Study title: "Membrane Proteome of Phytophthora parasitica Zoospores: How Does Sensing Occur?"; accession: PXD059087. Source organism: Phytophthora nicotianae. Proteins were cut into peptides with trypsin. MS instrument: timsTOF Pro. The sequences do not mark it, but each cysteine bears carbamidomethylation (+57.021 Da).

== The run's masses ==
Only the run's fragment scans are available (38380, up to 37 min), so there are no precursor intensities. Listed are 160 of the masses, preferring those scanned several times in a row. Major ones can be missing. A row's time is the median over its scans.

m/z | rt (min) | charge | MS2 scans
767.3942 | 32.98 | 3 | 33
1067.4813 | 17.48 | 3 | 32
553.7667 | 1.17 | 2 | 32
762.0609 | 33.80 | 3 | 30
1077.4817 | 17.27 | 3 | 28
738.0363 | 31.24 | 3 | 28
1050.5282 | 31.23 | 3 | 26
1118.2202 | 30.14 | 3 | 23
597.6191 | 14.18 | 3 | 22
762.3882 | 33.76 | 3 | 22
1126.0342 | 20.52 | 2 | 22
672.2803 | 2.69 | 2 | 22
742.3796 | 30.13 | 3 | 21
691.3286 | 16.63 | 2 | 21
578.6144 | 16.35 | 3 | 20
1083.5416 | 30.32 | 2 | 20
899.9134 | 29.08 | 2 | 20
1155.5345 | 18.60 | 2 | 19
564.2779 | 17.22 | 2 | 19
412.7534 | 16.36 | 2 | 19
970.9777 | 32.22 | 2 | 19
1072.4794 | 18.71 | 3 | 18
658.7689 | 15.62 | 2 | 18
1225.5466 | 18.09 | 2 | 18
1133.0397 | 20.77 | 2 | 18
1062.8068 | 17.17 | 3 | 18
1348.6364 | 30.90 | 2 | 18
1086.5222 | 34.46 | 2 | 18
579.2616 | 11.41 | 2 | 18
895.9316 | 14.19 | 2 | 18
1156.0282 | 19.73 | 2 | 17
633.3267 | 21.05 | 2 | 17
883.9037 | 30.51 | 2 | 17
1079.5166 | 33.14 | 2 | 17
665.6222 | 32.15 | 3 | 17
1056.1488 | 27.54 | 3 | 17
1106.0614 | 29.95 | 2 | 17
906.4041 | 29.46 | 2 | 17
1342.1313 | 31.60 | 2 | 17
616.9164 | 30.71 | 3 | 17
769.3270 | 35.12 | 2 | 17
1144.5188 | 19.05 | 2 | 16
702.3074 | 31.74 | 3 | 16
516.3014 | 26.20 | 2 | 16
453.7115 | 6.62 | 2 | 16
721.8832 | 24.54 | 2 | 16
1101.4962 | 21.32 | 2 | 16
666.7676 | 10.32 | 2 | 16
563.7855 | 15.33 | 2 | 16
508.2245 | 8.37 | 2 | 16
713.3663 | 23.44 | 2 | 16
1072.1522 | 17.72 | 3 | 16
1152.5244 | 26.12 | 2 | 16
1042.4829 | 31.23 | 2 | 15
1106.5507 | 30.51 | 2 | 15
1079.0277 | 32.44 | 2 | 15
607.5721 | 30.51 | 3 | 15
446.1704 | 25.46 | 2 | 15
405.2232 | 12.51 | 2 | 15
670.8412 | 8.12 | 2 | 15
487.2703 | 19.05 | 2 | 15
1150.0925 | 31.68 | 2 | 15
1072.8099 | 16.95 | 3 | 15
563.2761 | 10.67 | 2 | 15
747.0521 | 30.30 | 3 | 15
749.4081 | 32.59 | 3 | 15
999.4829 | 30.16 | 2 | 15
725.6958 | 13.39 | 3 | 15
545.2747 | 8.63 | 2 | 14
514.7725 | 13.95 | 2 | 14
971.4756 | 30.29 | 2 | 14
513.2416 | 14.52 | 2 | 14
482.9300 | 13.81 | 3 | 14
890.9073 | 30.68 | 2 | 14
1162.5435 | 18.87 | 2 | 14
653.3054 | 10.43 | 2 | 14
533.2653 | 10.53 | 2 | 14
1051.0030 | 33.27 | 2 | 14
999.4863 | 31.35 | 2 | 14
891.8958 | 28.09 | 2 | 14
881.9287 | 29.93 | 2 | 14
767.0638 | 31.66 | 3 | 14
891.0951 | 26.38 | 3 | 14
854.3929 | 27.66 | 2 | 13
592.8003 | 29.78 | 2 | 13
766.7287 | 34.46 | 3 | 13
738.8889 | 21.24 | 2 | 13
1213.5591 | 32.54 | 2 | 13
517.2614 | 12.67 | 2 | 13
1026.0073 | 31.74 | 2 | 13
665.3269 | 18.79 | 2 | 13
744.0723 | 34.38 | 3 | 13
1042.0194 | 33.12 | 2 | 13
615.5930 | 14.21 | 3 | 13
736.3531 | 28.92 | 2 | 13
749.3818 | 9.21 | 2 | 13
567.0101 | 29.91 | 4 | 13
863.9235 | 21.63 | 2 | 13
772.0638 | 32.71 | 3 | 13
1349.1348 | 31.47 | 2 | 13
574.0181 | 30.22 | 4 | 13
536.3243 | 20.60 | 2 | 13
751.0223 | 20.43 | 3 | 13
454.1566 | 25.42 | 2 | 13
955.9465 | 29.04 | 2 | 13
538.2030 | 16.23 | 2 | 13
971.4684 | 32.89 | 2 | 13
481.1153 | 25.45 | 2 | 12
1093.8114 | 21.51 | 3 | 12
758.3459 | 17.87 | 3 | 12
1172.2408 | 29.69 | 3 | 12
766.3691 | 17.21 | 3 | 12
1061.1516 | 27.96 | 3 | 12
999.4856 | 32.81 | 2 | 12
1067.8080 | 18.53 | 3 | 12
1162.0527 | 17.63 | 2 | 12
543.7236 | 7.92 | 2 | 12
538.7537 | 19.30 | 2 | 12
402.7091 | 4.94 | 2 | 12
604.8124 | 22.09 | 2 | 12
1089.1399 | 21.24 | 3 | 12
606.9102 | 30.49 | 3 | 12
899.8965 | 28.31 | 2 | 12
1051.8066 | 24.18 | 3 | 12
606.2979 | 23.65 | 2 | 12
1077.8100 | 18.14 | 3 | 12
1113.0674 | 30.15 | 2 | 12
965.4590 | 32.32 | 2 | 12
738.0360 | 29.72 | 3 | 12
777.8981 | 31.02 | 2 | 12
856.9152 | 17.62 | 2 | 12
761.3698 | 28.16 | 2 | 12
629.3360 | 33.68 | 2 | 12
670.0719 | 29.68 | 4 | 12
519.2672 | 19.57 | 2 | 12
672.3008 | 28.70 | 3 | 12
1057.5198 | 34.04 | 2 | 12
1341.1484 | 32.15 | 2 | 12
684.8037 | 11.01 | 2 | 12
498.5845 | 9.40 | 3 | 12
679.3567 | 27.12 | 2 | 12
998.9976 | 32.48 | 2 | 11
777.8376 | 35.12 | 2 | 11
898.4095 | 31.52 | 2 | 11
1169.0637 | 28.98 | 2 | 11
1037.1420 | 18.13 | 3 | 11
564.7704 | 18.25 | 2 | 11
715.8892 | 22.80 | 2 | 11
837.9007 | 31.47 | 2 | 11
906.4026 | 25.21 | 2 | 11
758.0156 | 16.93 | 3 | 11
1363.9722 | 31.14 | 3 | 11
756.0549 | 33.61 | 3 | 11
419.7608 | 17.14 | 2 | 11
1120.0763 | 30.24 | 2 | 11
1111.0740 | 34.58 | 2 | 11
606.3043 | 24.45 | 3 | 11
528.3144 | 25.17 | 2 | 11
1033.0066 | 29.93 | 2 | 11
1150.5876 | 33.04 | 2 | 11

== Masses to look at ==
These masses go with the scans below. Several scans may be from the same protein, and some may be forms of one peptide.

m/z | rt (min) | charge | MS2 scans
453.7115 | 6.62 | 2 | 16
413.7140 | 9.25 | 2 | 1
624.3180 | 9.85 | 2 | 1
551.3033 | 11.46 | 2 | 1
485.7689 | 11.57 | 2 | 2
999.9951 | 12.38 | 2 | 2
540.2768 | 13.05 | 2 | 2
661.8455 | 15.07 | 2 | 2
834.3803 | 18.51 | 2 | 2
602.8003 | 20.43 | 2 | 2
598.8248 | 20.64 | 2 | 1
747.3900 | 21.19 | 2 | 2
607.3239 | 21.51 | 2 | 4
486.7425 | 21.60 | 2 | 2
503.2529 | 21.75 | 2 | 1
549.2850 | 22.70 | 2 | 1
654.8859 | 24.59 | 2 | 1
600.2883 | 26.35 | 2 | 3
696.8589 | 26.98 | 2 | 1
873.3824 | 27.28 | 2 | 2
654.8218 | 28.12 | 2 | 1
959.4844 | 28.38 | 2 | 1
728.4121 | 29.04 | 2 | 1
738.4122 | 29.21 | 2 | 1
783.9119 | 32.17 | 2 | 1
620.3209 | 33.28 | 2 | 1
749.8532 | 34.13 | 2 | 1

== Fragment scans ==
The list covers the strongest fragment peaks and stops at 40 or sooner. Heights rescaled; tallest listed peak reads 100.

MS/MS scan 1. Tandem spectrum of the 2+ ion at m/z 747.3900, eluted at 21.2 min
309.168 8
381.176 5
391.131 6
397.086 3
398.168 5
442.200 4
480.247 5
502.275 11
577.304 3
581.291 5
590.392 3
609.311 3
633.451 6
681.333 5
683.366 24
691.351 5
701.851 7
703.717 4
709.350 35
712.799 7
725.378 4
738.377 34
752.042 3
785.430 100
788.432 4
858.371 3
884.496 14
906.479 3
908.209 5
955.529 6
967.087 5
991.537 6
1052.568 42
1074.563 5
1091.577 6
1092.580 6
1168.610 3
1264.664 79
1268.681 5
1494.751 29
Assigned peaks: 785.430 (y8), 1264.664 (y13), 1052.568 (y11), 709.350 (b8), 738.377 (parent-H2O^2), 683.366 (y14^2), 884.496 (y9), 502.275 (y5), 1092.580 (b12 iso1), 955.529 (y10), 1091.577 (b12), 480.247 (internal PDPAV), 691.351 (b8-H2O), 381.176 (internal PDPA), 442.200 (b5)
Putative IDs:
* GATPDPAVPVSVGGNR, 99%
From: Titin (L915_15094, W2G9Z1)

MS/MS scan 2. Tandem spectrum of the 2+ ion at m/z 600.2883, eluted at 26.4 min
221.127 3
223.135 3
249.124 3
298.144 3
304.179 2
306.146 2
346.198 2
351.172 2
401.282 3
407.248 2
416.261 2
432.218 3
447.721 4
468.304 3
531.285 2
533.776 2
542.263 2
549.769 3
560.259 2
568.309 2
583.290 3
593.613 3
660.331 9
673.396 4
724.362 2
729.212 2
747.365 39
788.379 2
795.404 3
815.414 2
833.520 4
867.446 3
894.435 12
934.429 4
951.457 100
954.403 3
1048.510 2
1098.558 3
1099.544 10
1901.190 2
Assigned peaks: 951.457 (y8), 747.365 (y6), 894.435 (y7), 660.331 (y5), 934.429 (y8-NH3), 447.721 (y7^2), 249.124 (b2), 549.769 (y9^2), 221.127 (a2), 306.146 (b3), 531.285 (y4), 416.261 (y3)
Putative IDs:
* TFGFSEDLQR, 99%
From: ubiquitinyl hydrolase 1 (L914_09264, W2GST9)

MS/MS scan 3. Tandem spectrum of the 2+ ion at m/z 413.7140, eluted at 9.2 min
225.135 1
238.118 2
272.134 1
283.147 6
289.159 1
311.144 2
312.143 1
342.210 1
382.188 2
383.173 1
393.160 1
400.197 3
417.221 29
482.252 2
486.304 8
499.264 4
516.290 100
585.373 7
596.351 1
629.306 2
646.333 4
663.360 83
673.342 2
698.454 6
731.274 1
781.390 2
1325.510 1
Assigned peaks: 516.290 (y5), 663.360 (y6), 417.221 (y4), 283.147 (a2), 646.333 (y6-NH3), 499.264 (y5-NH3), 400.197 (y4-NH3), 311.144 (b2)
Putative IDs:
* YFVRNAG, 95%
From: ubiquitinyl hydrolase 1 (L914_09264, W2GST9)

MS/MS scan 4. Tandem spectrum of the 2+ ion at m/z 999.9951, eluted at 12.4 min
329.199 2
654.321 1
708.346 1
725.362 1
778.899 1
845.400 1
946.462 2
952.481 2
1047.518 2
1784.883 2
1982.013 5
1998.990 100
Assigned peaks: 1998.990 (parent), 946.462 (y9), 952.481 (b10), 329.199 (y3), 1784.883 (y18), 1047.518 (y10), 845.400 (y8), 708.346 (b8-NH3), 778.899 (y15^2), 725.362 (b8), 654.321 (b7)
Putative IDs:
* LTGGNPNAQVTTTQEGTPGR, 90%
From: Titin (L915_15094, W2G9Z1)

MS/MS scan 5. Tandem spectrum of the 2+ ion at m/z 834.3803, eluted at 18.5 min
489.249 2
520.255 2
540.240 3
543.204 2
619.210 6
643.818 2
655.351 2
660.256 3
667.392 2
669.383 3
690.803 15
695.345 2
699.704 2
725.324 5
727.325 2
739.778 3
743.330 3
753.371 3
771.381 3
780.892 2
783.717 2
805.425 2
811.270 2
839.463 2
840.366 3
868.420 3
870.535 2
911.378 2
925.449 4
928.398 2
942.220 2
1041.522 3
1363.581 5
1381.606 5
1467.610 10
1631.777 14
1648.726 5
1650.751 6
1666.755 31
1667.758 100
Assigned peaks: 690.803 (y13^2), 1467.610 (y14), 725.324 (b7-H2O), 1363.581 (y13-NH3), 925.449 (y9), 743.330 (b7), 540.240 (y4), 868.420 (y8), 928.398 (b10), 911.378 (b10-NH3)
Putative IDs:
* LSSPENDGGASLDSYR, 90%
From: Titin (L915_15094, W2G9Z1)

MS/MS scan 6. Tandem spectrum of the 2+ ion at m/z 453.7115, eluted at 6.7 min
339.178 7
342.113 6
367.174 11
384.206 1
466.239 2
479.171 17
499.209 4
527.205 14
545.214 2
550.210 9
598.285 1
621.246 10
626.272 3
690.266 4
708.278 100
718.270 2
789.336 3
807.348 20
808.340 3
Assigned peaks: none
Putative IDs: not identified

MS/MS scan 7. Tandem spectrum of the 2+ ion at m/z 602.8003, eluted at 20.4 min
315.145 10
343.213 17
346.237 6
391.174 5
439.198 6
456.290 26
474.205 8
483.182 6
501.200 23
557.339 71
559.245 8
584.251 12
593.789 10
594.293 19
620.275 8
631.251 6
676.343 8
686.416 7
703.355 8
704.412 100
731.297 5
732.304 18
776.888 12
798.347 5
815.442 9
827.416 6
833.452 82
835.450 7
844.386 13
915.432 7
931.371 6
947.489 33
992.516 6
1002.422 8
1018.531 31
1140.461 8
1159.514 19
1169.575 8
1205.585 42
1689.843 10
Assigned peaks: 704.412 (y6), 833.452 (y7), 557.339 (y5), 947.489 (y8), 1018.531 (y9), 456.290 (y4), 501.200 (b5), 594.293 (parent-NH3^2), 343.213 (y3), 844.386 (b8-H2O), 593.789 (parent-H2O^2), 815.442 (y7-H2O), 915.432 (b9-H2O), 483.182 (b5-H2O), 731.297 (b7-H2O)
Putative IDs:
* GEANEFTIAPR, 99%
From: Titin (L915_15094, W2G9Z1)

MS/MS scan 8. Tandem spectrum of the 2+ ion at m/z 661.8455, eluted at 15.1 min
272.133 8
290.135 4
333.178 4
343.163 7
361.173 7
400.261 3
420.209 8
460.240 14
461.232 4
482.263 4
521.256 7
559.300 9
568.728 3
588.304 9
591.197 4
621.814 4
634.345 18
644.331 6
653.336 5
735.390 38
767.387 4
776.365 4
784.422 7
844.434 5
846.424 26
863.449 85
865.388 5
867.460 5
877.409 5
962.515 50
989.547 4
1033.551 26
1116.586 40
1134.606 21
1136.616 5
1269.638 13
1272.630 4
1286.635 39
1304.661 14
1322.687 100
Assigned peaks: 1322.687 (parent), 863.449 (y8), 962.515 (y9), 1116.586 (y11-H2O), 735.390 (y7), 1033.551 (y10), 846.424 (y8-NH3), 1134.606 (y11), 634.345 (y6), 460.240 (b5), 588.304 (b6), 559.300 (y11-NH3^2), 420.209 (y4), 343.163 (b4-H2O), 521.256 (y5), 361.173 (b4), 784.422 (b8-H2O), 653.336 (parent-NH3^2), 290.135 (b3), 333.178 (y3)
Putative IDs:
* TSTAVQTLTSADK, 99%
From: Titin (L915_15094, W2G9Z1)

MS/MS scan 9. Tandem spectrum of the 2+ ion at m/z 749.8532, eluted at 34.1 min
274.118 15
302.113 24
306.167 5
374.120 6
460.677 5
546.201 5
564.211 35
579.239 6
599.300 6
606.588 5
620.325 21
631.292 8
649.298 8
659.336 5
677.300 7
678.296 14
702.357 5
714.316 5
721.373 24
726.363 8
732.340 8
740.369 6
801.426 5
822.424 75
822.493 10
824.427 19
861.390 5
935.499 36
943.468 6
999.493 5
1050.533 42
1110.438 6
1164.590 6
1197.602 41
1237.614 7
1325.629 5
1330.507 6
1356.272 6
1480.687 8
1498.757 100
Assigned peaks: 822.424 (y8), 1050.533 (y10), 1197.602 (y11), 935.499 (y9), 564.211 (b4), 721.373 (y7), 302.113 (b2), 620.325 (y6), 274.118 (a2), 649.298 (a5), 677.300 (b5), 599.300 (y11^2), 861.390 (b7-H2O), 546.201 (b4-H2O)
Putative IDs:
* DWFDITTETATAK, 99%
From: Titin (L915_15094, W2G9Z1)

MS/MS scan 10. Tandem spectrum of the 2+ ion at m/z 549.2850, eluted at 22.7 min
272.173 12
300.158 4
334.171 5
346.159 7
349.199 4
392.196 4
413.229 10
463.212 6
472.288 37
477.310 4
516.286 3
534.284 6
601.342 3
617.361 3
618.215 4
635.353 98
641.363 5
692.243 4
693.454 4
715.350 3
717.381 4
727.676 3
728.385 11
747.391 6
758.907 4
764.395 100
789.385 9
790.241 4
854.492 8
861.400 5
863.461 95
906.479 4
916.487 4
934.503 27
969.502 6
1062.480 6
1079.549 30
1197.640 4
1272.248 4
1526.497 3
Assigned peaks: 764.395 (y6), 635.353 (y5), 863.461 (y7), 472.288 (y4), 934.503 (y8), 272.173 (y2), 463.212 (b4), 334.171 (b3), 300.158 (internal AVE), 916.487 (y8-H2O)
Putative IDs:
* YAVEYSIPR, 99%
From: Titin (L915_15094, W2G9Z1)

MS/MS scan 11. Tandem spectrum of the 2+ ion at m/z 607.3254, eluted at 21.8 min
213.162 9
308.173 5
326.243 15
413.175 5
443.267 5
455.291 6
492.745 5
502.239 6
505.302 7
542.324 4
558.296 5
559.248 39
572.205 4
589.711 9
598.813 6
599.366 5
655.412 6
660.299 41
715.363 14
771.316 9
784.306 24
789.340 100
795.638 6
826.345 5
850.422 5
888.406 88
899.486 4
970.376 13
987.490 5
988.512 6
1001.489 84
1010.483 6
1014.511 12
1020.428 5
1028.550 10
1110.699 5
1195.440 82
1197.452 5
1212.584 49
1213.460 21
Assigned peaks: 789.340 (y7), 888.406 (y8), 1001.489 (y9), 660.299 (y6), 559.248 (y5), 326.243 (b3), 771.316 (y7-H2O), 213.162 (b2), 655.412 (b6), 598.813 (parent-NH3^2), 455.291 (internal LLVE), 492.745 (y9-NH3^2)
Putative IDs:
* VLLVETGPDDR, 99%
From: Choline dehydrogenase (L917_14462, W2KNC9)

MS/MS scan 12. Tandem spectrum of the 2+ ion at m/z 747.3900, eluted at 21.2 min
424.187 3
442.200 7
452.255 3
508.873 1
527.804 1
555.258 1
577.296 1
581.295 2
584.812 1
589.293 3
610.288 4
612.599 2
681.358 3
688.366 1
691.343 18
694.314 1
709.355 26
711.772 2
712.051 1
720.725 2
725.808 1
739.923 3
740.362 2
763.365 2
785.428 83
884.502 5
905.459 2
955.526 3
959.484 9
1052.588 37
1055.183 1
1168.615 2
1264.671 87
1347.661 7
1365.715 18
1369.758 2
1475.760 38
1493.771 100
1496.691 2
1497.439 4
The same precursor as scan 1 and at about the same time. Recurring here: that scan's b5, b8, y8, y9, y10, y11 and y13.
Assigned peaks: 1493.771 (parent), 1264.671 (y13), 785.428 (y8), 1052.588 (y11), 709.355 (b8), 1365.715 (y14), 691.343 (b8-H2O), 442.200 (b5), 884.502 (y9), 610.288 (b7), 424.187 (b5-H2O), 955.526 (y10), 681.358 (a8), 905.459 (b10), 577.296 (internal PDPAVP), 688.366 (y7)
Putative IDs:
* GATPDPAVPVSVGGNR, 99%
From: Titin (L915_15094, W2G9Z1)

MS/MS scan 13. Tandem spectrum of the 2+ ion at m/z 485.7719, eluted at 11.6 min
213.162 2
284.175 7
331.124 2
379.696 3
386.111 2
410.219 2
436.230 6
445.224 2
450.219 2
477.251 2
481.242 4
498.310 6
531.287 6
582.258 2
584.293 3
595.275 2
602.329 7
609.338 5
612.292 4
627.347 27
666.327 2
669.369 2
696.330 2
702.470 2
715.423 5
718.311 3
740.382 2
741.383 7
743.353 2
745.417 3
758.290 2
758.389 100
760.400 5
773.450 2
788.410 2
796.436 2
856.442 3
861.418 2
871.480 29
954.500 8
Assigned peaks: 758.389 (y6), 871.480 (y7), 627.347 (y5), 284.175 (y2), 498.310 (y4), 609.338 (y5-H2O), 481.242 (internal ETIH), 379.696 (y6^2), 669.369 (b6-H2O), 740.382 (y6-H2O), 213.162 (b2)
Putative IDs:
* VLMETIHK, 98%
From: Ribosomal protein L19 (L914_09903, W2NB50)

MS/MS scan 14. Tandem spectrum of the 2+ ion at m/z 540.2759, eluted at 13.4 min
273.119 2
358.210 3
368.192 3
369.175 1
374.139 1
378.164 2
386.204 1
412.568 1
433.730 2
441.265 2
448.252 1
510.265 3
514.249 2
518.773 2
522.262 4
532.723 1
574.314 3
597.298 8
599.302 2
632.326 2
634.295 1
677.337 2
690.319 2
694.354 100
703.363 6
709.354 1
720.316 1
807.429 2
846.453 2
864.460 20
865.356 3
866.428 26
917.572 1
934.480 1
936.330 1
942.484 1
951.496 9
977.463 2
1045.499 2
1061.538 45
Assigned peaks: 694.354 (y6), 864.460 (y8), 951.496 (y9), 597.298 (y5), 358.210 (a4), 368.192 (b4-H2O), 510.265 (y4), 273.119 (b3), 677.337 (y6-NH3), 807.429 (y7), 846.453 (y8-H2O), 386.204 (b4), 934.480 (y9-NH3), 369.175 (b4-NH3)
Putative IDs:
* QSGLPSYTAR, 98%
From: Titin (L915_15094, W2G9Z1)

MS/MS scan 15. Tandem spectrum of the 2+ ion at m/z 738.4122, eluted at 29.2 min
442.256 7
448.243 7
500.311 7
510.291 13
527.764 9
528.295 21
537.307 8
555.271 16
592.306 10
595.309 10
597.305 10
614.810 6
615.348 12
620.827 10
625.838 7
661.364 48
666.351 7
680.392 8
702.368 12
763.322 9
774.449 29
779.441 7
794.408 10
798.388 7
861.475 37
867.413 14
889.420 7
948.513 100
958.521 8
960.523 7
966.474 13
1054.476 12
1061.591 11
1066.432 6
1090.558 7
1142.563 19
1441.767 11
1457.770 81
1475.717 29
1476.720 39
Assigned peaks: 948.513 (y10), 661.364 (y7), 861.475 (y9), 774.449 (y8), 528.295 (b5), 510.291 (b5-H2O), 702.368 (b7), 1061.591 (y11), 500.311 (a5), 448.243 (y4)
Putative IDs:
* ALETLSSIGGVSVSR, 90%
From: Titin (L915_15094, W2G9Z1)

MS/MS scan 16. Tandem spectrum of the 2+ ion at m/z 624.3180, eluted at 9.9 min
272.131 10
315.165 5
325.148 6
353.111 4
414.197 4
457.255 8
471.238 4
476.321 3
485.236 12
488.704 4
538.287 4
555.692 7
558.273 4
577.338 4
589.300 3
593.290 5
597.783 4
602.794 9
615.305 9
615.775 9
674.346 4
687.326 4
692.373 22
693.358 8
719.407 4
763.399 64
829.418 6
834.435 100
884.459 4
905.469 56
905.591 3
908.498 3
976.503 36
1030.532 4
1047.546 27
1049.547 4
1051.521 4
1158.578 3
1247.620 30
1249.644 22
Assigned peaks: 834.435 (y8), 763.399 (y7), 905.469 (y9), 976.503 (y10), 1247.620 (parent), 1047.546 (y11), 485.236 (b6), 615.305 (parent-H2O^2), 325.148 (b4-H2O), 577.338 (y5), 1030.532 (y11-NH3), 414.197 (b5), 674.346 (y6-H2O), 1158.578 (y12-H2O)
Putative IDs:
* AEAAAAADTTVTR, 99%
From: ubiquitinyl hydrolase 1 (L914_09264, W2GST9)

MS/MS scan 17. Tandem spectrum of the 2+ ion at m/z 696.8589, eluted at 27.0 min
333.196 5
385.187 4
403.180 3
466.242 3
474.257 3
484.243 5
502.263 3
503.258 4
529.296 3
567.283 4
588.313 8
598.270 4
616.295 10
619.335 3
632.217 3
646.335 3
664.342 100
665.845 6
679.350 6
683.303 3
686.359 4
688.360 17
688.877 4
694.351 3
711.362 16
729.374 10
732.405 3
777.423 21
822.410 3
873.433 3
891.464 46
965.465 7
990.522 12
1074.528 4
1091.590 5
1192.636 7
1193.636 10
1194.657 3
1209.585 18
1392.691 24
Assigned peaks: 664.342 (y6), 891.464 (y8), 777.423 (y7), 688.360 (parent-NH3^2), 711.362 (b7-H2O), 990.522 (y9), 616.295 (b6), 729.374 (b7), 1193.636 (y11 iso1), 588.313 (y11-NH3^2), 1192.636 (y11), 484.243 (b5-H2O), 1091.590 (y10), 567.283 (y5), 403.180 (b4), 646.335 (y6-H2O)
Putative IDs:
* AETTVNIPFSASR, 99%
From: Titin (L915_15094, W2G9Z1)

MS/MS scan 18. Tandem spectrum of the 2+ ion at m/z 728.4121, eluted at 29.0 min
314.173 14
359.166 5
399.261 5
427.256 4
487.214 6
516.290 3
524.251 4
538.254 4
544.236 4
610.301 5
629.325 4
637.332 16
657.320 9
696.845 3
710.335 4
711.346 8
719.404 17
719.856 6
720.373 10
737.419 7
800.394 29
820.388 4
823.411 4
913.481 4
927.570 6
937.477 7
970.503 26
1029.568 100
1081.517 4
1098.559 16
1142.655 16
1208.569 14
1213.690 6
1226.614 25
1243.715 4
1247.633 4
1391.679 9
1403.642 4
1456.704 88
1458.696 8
Assigned peaks: 1029.568 (y10), 719.404 (y7), 1142.655 (y11), 314.173 (b3), 737.419 (b7), 1213.690 (y12), 399.261 (a4), 427.256 (b4)
Putative IDs:
* LEALPNVGTVSVTR, 90%
From: Titin (L915_15094, W2G9Z1)

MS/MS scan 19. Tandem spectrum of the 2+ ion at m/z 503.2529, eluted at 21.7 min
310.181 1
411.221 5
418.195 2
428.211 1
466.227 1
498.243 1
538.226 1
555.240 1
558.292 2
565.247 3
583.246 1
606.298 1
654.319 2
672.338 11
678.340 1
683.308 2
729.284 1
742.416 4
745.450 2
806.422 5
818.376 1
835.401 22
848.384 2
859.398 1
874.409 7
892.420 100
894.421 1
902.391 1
Assigned peaks: 892.420 (y7), 835.401 (y6), 672.338 (y5), 874.409 (y7-H2O), 411.221 (y3), 654.319 (y5-H2O), 418.195 (y6^2), 558.292 (y4), 859.398 (b7), 818.376 (y6-NH3), 310.181 (y2)
Putative IDs:
* IGYNFTYK, 99%
From: NADH-ubiquinone oxidoreductase chain 5 (nad5, A0A222AK25)

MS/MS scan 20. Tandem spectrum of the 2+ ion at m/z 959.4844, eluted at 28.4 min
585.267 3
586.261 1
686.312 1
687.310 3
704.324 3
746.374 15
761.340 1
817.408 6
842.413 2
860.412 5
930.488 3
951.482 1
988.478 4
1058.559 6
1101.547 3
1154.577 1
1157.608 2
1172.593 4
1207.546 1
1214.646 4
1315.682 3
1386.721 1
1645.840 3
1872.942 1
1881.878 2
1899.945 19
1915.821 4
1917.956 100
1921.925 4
Assigned peaks: 1917.956 (parent), 746.374 (y6), 1058.559 (y9), 817.408 (y7), 860.412 (b10), 1172.593 (b13), 988.478 (b11), 1214.646 (y11), 1315.682 (y12), 1645.840 (y16), 930.488 (y8), 585.267 (b7-H2O), 704.324 (b8), 1101.547 (b12), 1157.608 (y10), 842.413 (b10-H2O), 1386.721 (y13), 1154.577 (b13-H2O), 761.340 (b9), 686.312 (b8-H2O)
Putative IDs:
* GTNTGTATGVQLAPFEEPK, 99%
From: Titin (L915_15094, W2G9Z1)

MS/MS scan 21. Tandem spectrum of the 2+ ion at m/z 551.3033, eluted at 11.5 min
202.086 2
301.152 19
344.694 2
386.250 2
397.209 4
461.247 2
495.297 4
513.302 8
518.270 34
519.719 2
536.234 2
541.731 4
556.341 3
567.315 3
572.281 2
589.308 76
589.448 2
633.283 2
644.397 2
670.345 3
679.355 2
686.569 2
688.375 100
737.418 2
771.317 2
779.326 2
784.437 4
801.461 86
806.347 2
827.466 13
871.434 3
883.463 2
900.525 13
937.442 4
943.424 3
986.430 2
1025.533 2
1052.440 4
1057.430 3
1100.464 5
Assigned peaks: 688.375 (y7), 801.461 (y8), 589.308 (y6), 518.270 (y5), 301.152 (b3), 900.525 (y9), 513.302 (b5), 495.297 (b5-H2O), 784.437 (y8-NH3), 397.209 (b4-NH3), 567.315 (b6-NH3), 572.281 (y6-NH3), 461.247 (y4), 344.694 (y7^2), 202.086 (b2)
Putative IDs:
* SNVLVAGQTGR, 99%
From: Titin (L915_15094, W2G9Z1)

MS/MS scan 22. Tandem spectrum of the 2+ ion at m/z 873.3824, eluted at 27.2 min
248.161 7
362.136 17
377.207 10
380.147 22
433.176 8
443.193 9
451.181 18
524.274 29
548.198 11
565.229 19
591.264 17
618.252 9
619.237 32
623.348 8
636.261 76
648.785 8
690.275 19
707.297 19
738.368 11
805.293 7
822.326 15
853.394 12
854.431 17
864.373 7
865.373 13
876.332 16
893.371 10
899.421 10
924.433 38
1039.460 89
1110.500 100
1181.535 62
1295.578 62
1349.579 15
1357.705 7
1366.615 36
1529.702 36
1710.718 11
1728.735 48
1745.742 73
Assigned peaks: 1110.500 (y10), 1039.460 (y9), 636.261 (b6), 1181.535 (y11), 1295.578 (y12), 924.433 (y8), 1366.615 (y13), 1529.702 (y14), 619.237 (b6-NH3), 524.274 (y4), 380.147 (b3), 690.275 (b7-NH3), 565.229 (b5), 707.297 (b7), 451.181 (b4), 591.264 (y11^2), 362.136 (b3-H2O), 876.332 (b9-NH3), 822.326 (b8), 1349.579 (y13-NH3), 865.373 (a9), 853.394 (y7), 738.368 (y6), 548.198 (b5-NH3), 893.371 (b9), 377.207 (y3), 618.252 (b6-H2O), 623.348 (y5), 433.176 (b4-H2O), 805.293 (b8-NH3), 248.161 (y2), 864.373 (parent-H2O^2)
Putative IDs:
* DTYANAADADDVFETK, 99%
From: Titin (L915_15094, W2G9Z1)

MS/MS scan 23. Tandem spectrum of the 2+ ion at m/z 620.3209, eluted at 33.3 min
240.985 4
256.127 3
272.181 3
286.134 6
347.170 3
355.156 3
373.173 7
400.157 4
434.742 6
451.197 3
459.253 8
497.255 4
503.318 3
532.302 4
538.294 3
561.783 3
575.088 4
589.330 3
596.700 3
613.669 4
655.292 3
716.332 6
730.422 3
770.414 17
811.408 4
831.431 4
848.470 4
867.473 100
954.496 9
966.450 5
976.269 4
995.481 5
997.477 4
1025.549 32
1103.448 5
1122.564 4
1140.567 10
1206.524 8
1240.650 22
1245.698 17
Assigned peaks: 867.473 (y7), 1025.549 (y9), 770.414 (y6), 1140.567 (y10), 954.496 (y8), 373.173 (b4), 1122.564 (y10-H2O), 831.431 (b8), 561.783 (y10-H2O^2), 256.127 (internal ASP), 355.156 (b4-H2O)
Putative IDs:
* VDASPFTLSFR, 98%
From: Titin (L915_15094, W2G9Z1)

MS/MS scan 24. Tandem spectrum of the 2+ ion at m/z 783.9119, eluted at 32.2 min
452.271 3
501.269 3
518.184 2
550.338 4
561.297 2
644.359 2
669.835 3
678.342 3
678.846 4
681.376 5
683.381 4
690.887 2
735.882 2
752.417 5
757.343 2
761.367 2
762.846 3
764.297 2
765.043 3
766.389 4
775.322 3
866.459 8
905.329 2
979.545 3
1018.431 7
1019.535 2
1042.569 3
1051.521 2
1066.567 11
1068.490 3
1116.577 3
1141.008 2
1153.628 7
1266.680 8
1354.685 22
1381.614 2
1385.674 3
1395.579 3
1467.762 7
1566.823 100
Assigned peaks: 1354.685 (y13), 1066.567 (y9), 866.459 (y7), 1467.762 (y14), 752.417 (y6), 681.376 (y5), 683.381 (b8-H2O), 550.338 (y4), 501.269 (b6), 1116.577 (b12), 979.545 (y8)
Putative IDs:
* VLGGSSSLNAMVYIR, 90%
From: Choline dehydrogenase (L917_14462, W2KNC9)

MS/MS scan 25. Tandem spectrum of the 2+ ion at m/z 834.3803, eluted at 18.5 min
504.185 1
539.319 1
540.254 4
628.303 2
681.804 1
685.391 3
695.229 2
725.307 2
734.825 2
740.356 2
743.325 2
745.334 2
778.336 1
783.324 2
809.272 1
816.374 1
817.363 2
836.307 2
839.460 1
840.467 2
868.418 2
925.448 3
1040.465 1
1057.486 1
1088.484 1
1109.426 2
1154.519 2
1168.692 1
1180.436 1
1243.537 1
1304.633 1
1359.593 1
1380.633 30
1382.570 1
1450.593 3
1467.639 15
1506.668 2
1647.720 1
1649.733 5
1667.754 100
Same precursor as scan 5 and at about the same time. Recurring here: scan 5's b7, y8, y9 and y14.
Assigned peaks: 1667.754 (parent), 1467.639 (y14), 925.448 (y9), 1450.593 (y14-NH3), 740.356 (y6), 628.303 (b6), 743.325 (b7), 725.307 (b7-H2O), 1154.519 (y11), 783.324 (b8-NH3), 868.418 (y8), 1243.537 (b13), 1040.465 (y10), 681.804 (y13-H2O^2)
Putative IDs:
* LSSPENDGGASLDSYR, 90%
From: Titin (L915_15094, W2G9Z1)

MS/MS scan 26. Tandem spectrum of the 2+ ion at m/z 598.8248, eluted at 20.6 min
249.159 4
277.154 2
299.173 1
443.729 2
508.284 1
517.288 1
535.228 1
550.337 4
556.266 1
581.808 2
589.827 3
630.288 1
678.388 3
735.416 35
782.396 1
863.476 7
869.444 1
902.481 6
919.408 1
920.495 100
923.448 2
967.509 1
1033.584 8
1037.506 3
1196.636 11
Assigned peaks: 920.495 (y8), 735.416 (y6), 1196.636 (parent), 1033.584 (y9), 863.476 (y7), 249.159 (a2), 550.337 (y4), 678.388 (y5), 589.827 (parent-H2O^2), 277.154 (b2), 923.448 (b8), 517.288 (y9^2), 299.173 (internal IGQ), 630.288 (b6-NH3)
Putative IDs:
* YIGQGQYLVR, 99%
From: Titin (L915_15094, W2G9Z1)

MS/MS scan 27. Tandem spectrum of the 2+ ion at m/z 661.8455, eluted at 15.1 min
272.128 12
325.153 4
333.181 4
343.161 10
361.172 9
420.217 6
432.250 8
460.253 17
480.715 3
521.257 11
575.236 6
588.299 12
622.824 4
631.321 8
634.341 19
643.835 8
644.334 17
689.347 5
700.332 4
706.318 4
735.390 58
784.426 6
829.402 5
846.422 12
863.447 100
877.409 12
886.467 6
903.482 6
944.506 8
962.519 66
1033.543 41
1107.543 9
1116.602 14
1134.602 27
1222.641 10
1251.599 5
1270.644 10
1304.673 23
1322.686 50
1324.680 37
Same precursor as scan 8 and at about the same time. Recurring here: scan 8's b6, y3, y5, y6, y7, y8, y9 and y11.
Assigned peaks: 863.447 (y8), 962.519 (y9), 735.390 (y7), 1322.686 (parent), 1134.602 (y11), 634.341 (y6), 846.422 (y8-NH3), 588.299 (b6), 272.128 (b3-H2O), 521.257 (y5), 343.161 (b4-H2O), 361.172 (b4), 944.506 (y9-H2O), 784.426 (b8-H2O), 903.482 (b9), 689.347 (b7), 333.181 (y3)
Putative IDs:
* TSTAVQTLTSADK, 99%
From: Titin (L915_15094, W2G9Z1)

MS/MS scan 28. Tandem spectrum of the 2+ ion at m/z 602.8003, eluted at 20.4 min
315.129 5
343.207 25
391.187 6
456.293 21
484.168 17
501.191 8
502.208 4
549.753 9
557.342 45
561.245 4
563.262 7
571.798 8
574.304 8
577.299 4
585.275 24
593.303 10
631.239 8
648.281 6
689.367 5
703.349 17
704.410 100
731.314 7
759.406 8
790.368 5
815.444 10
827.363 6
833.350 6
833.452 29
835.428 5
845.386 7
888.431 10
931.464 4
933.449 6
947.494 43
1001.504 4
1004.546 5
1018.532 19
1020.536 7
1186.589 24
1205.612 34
The same precursor as scan 7 and at about the same time. Shared peaks include that scan's b5, y3, y4, y5, y6, y7, y8 and y9.
Assigned peaks: 704.410 (y6), 557.342 (y5), 947.494 (y8), 833.452 (y7), 343.207 (y3), 456.293 (y4), 1018.532 (y9), 484.168 (b5-NH3), 815.444 (y7-H2O), 501.191 (b5), 631.239 (b6-NH3), 315.129 (internal EAN), 1001.504 (y9-NH3)
Putative IDs:
* GEANEFTIAPR, 99%
From: Titin (L915_15094, W2G9Z1)

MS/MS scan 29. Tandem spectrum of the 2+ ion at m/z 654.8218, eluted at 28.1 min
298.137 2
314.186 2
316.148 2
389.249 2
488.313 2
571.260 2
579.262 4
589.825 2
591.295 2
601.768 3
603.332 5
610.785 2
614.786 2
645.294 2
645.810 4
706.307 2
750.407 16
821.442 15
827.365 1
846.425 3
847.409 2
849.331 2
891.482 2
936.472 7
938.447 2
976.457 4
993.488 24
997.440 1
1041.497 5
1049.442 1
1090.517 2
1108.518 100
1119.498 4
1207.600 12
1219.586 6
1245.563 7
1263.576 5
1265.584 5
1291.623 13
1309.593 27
Assigned peaks: 1108.518 (y10), 993.488 (y9), 750.407 (y6), 821.442 (y7), 1207.600 (y11), 936.472 (y8), 603.332 (y5), 976.457 (y9-NH3), 645.810 (parent-H2O^2), 488.313 (y4), 1090.517 (y10-H2O), 298.137 (b3-H2O), 316.148 (b3), 706.307 (b7), 1049.442 (b10)
Putative IDs:
* TVDGDAFDVEIK, 99%
From: Titin (L915_15094, W2G9Z1)

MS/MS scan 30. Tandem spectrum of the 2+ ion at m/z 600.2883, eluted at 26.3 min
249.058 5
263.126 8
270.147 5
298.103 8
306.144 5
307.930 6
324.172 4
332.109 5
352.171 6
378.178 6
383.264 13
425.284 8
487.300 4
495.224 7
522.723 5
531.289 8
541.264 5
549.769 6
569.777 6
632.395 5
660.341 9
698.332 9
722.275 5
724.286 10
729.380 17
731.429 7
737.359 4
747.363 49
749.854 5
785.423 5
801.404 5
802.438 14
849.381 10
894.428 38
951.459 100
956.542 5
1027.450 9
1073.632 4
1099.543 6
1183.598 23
The same precursor as scan 2 and at about the same time. The peaks in common include that scan's b3, y4, y5, y6, y7, y8 and y9^2.
Assigned peaks: 951.459 (y8), 747.363 (y6), 894.428 (y7), 660.341 (y5), 531.289 (y4), 549.769 (y9^2), 306.144 (b3), 332.109 (internal SED)
Putative IDs:
* TFGFSEDLQR, 99%
From: ubiquitinyl hydrolase 1 (L914_09264, W2GST9)

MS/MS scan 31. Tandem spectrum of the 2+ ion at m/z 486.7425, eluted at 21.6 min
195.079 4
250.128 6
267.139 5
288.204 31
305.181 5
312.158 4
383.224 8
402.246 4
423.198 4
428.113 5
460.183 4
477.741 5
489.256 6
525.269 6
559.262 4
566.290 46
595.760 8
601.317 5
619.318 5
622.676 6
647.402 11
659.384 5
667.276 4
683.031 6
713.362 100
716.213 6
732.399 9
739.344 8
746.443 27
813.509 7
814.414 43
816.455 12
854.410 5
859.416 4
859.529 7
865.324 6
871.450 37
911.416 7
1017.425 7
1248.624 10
Assigned peaks: 713.362 (y5), 566.290 (y4), 814.414 (y6), 288.204 (y2), 477.741 (parent-H2O^2), 854.410 (y7-NH3), 667.276 (b6-H2O)
Putative IDs:
* TGTFYDLR, 85%
From: Titin (L915_15094, W2G9Z1)

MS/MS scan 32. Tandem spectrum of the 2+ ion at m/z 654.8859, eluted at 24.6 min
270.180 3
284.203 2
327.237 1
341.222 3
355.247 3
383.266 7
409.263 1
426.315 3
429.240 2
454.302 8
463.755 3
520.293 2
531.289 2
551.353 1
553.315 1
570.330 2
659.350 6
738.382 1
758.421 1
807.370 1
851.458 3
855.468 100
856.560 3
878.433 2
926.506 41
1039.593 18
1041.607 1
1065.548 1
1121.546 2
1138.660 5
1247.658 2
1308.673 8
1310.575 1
Assigned peaks: 855.468 (y7), 926.506 (y8), 1039.593 (y9), 454.302 (b5), 383.266 (b4), 659.350 (y5), 1138.660 (y10), 270.180 (b3), 463.755 (y8^2), 520.293 (y9^2), 531.289 (y4), 758.421 (y6), 551.353 (b6)
Putative IDs:
* AVVLAPVQEVQR, 99%
From: Titin (L915_15094, W2G9Z1)

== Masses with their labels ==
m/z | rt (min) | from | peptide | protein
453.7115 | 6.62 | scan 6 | unassigned | -
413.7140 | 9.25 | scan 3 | YFVRNAG | ubiquitinyl hydrolase 1 (W2GST9)
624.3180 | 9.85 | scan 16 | AEAAAAADTTVTR | ubiquitinyl hydrolase 1 (W2GST9)
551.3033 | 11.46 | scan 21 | SNVLVAGQTGR | Titin (W2G9Z1)
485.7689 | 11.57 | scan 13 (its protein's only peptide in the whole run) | VLMETIHK | Ribosomal protein L19 (W2NB50) (rests on one peptide)
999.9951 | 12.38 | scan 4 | LTGGNPNAQVTTTQEGTPGR | Titin (W2G9Z1)
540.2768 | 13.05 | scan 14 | QSGLPSYTAR | Titin (W2G9Z1)
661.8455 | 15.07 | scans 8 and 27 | TSTAVQTLTSADK | Titin (W2G9Z1)
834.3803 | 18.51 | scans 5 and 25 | LSSPENDGGASLDSYR | Titin (W2G9Z1)
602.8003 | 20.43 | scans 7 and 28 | GEANEFTIAPR | Titin (W2G9Z1)
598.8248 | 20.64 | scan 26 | YIGQGQYLVR | Titin (W2G9Z1)
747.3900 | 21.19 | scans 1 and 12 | GATPDPAVPVSVGGNR | Titin (W2G9Z1)
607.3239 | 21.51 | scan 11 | VLLVETGPDDR | Choline dehydrogenase (W2KNC9)
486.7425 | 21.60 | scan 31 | TGTFYDLR | Titin (W2G9Z1)
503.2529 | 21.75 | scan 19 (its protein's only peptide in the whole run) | IGYNFTYK | nad5 (rests on one peptide)
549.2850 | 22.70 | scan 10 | YAVEYSIPR | Titin (W2G9Z1)
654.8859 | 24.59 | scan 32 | AVVLAPVQEVQR | Titin (W2G9Z1)
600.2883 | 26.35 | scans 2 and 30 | TFGFSEDLQR | ubiquitinyl hydrolase 1 (W2GST9)
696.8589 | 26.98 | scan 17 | AETTVNIPFSASR | Titin (W2G9Z1)
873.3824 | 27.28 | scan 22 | DTYANAADADDVFETK | Titin (W2G9Z1)
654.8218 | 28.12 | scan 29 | TVDGDAFDVEIK | Titin (W2G9Z1)
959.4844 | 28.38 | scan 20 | GTNTGTATGVQLAPFEEPK | Titin (W2G9Z1)
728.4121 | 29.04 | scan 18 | LEALPNVGTVSVTR | Titin (W2G9Z1)
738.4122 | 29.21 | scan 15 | ALETLSSIGGVSVSR | Titin (W2G9Z1)
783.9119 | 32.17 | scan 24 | VLGGSSSLNAMVYIR | Choline dehydrogenase (W2KNC9)
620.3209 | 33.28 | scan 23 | VDASPFTLSFR | Titin (W2G9Z1)
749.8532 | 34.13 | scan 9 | DWFDITTETATAK | Titin (W2G9Z1)

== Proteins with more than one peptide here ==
- Scans 1, 4, 5, 7, 8, 9, 10, 12, 14, 15, 17, 18, 20, 21, 22, 23, 25, 26, 27, 28, 29, 31 and 32: 19 peptides of Titin (L915_15094, W2G9Z1). These scans cover residues 872-887, 1154-1169, 1199-1212, 1302-1316, 1907-1926, 2094-2104, 2612-2621, 2741-2748, 2835-2875, 2957-2972, 2985-3004, 3114-3126, 3395-3406, 3409-3419, 3631-3643 and 3664-3676 of its 10565 residues.
- Scans 2, 3, 16 and 30: 3 peptides of ubiquitinyl hydrolase 1 (L914_09264, W2GST9). These scans cover residues 316-322, 2253-2265 and 2490-2499 of its 2913 residues.
- Scans 11 and 24: 2 peptides of Choline dehydrogenase (L917_14462, W2KNC9). These scans cover residues 62-72 and 119-133 of its 589 residues.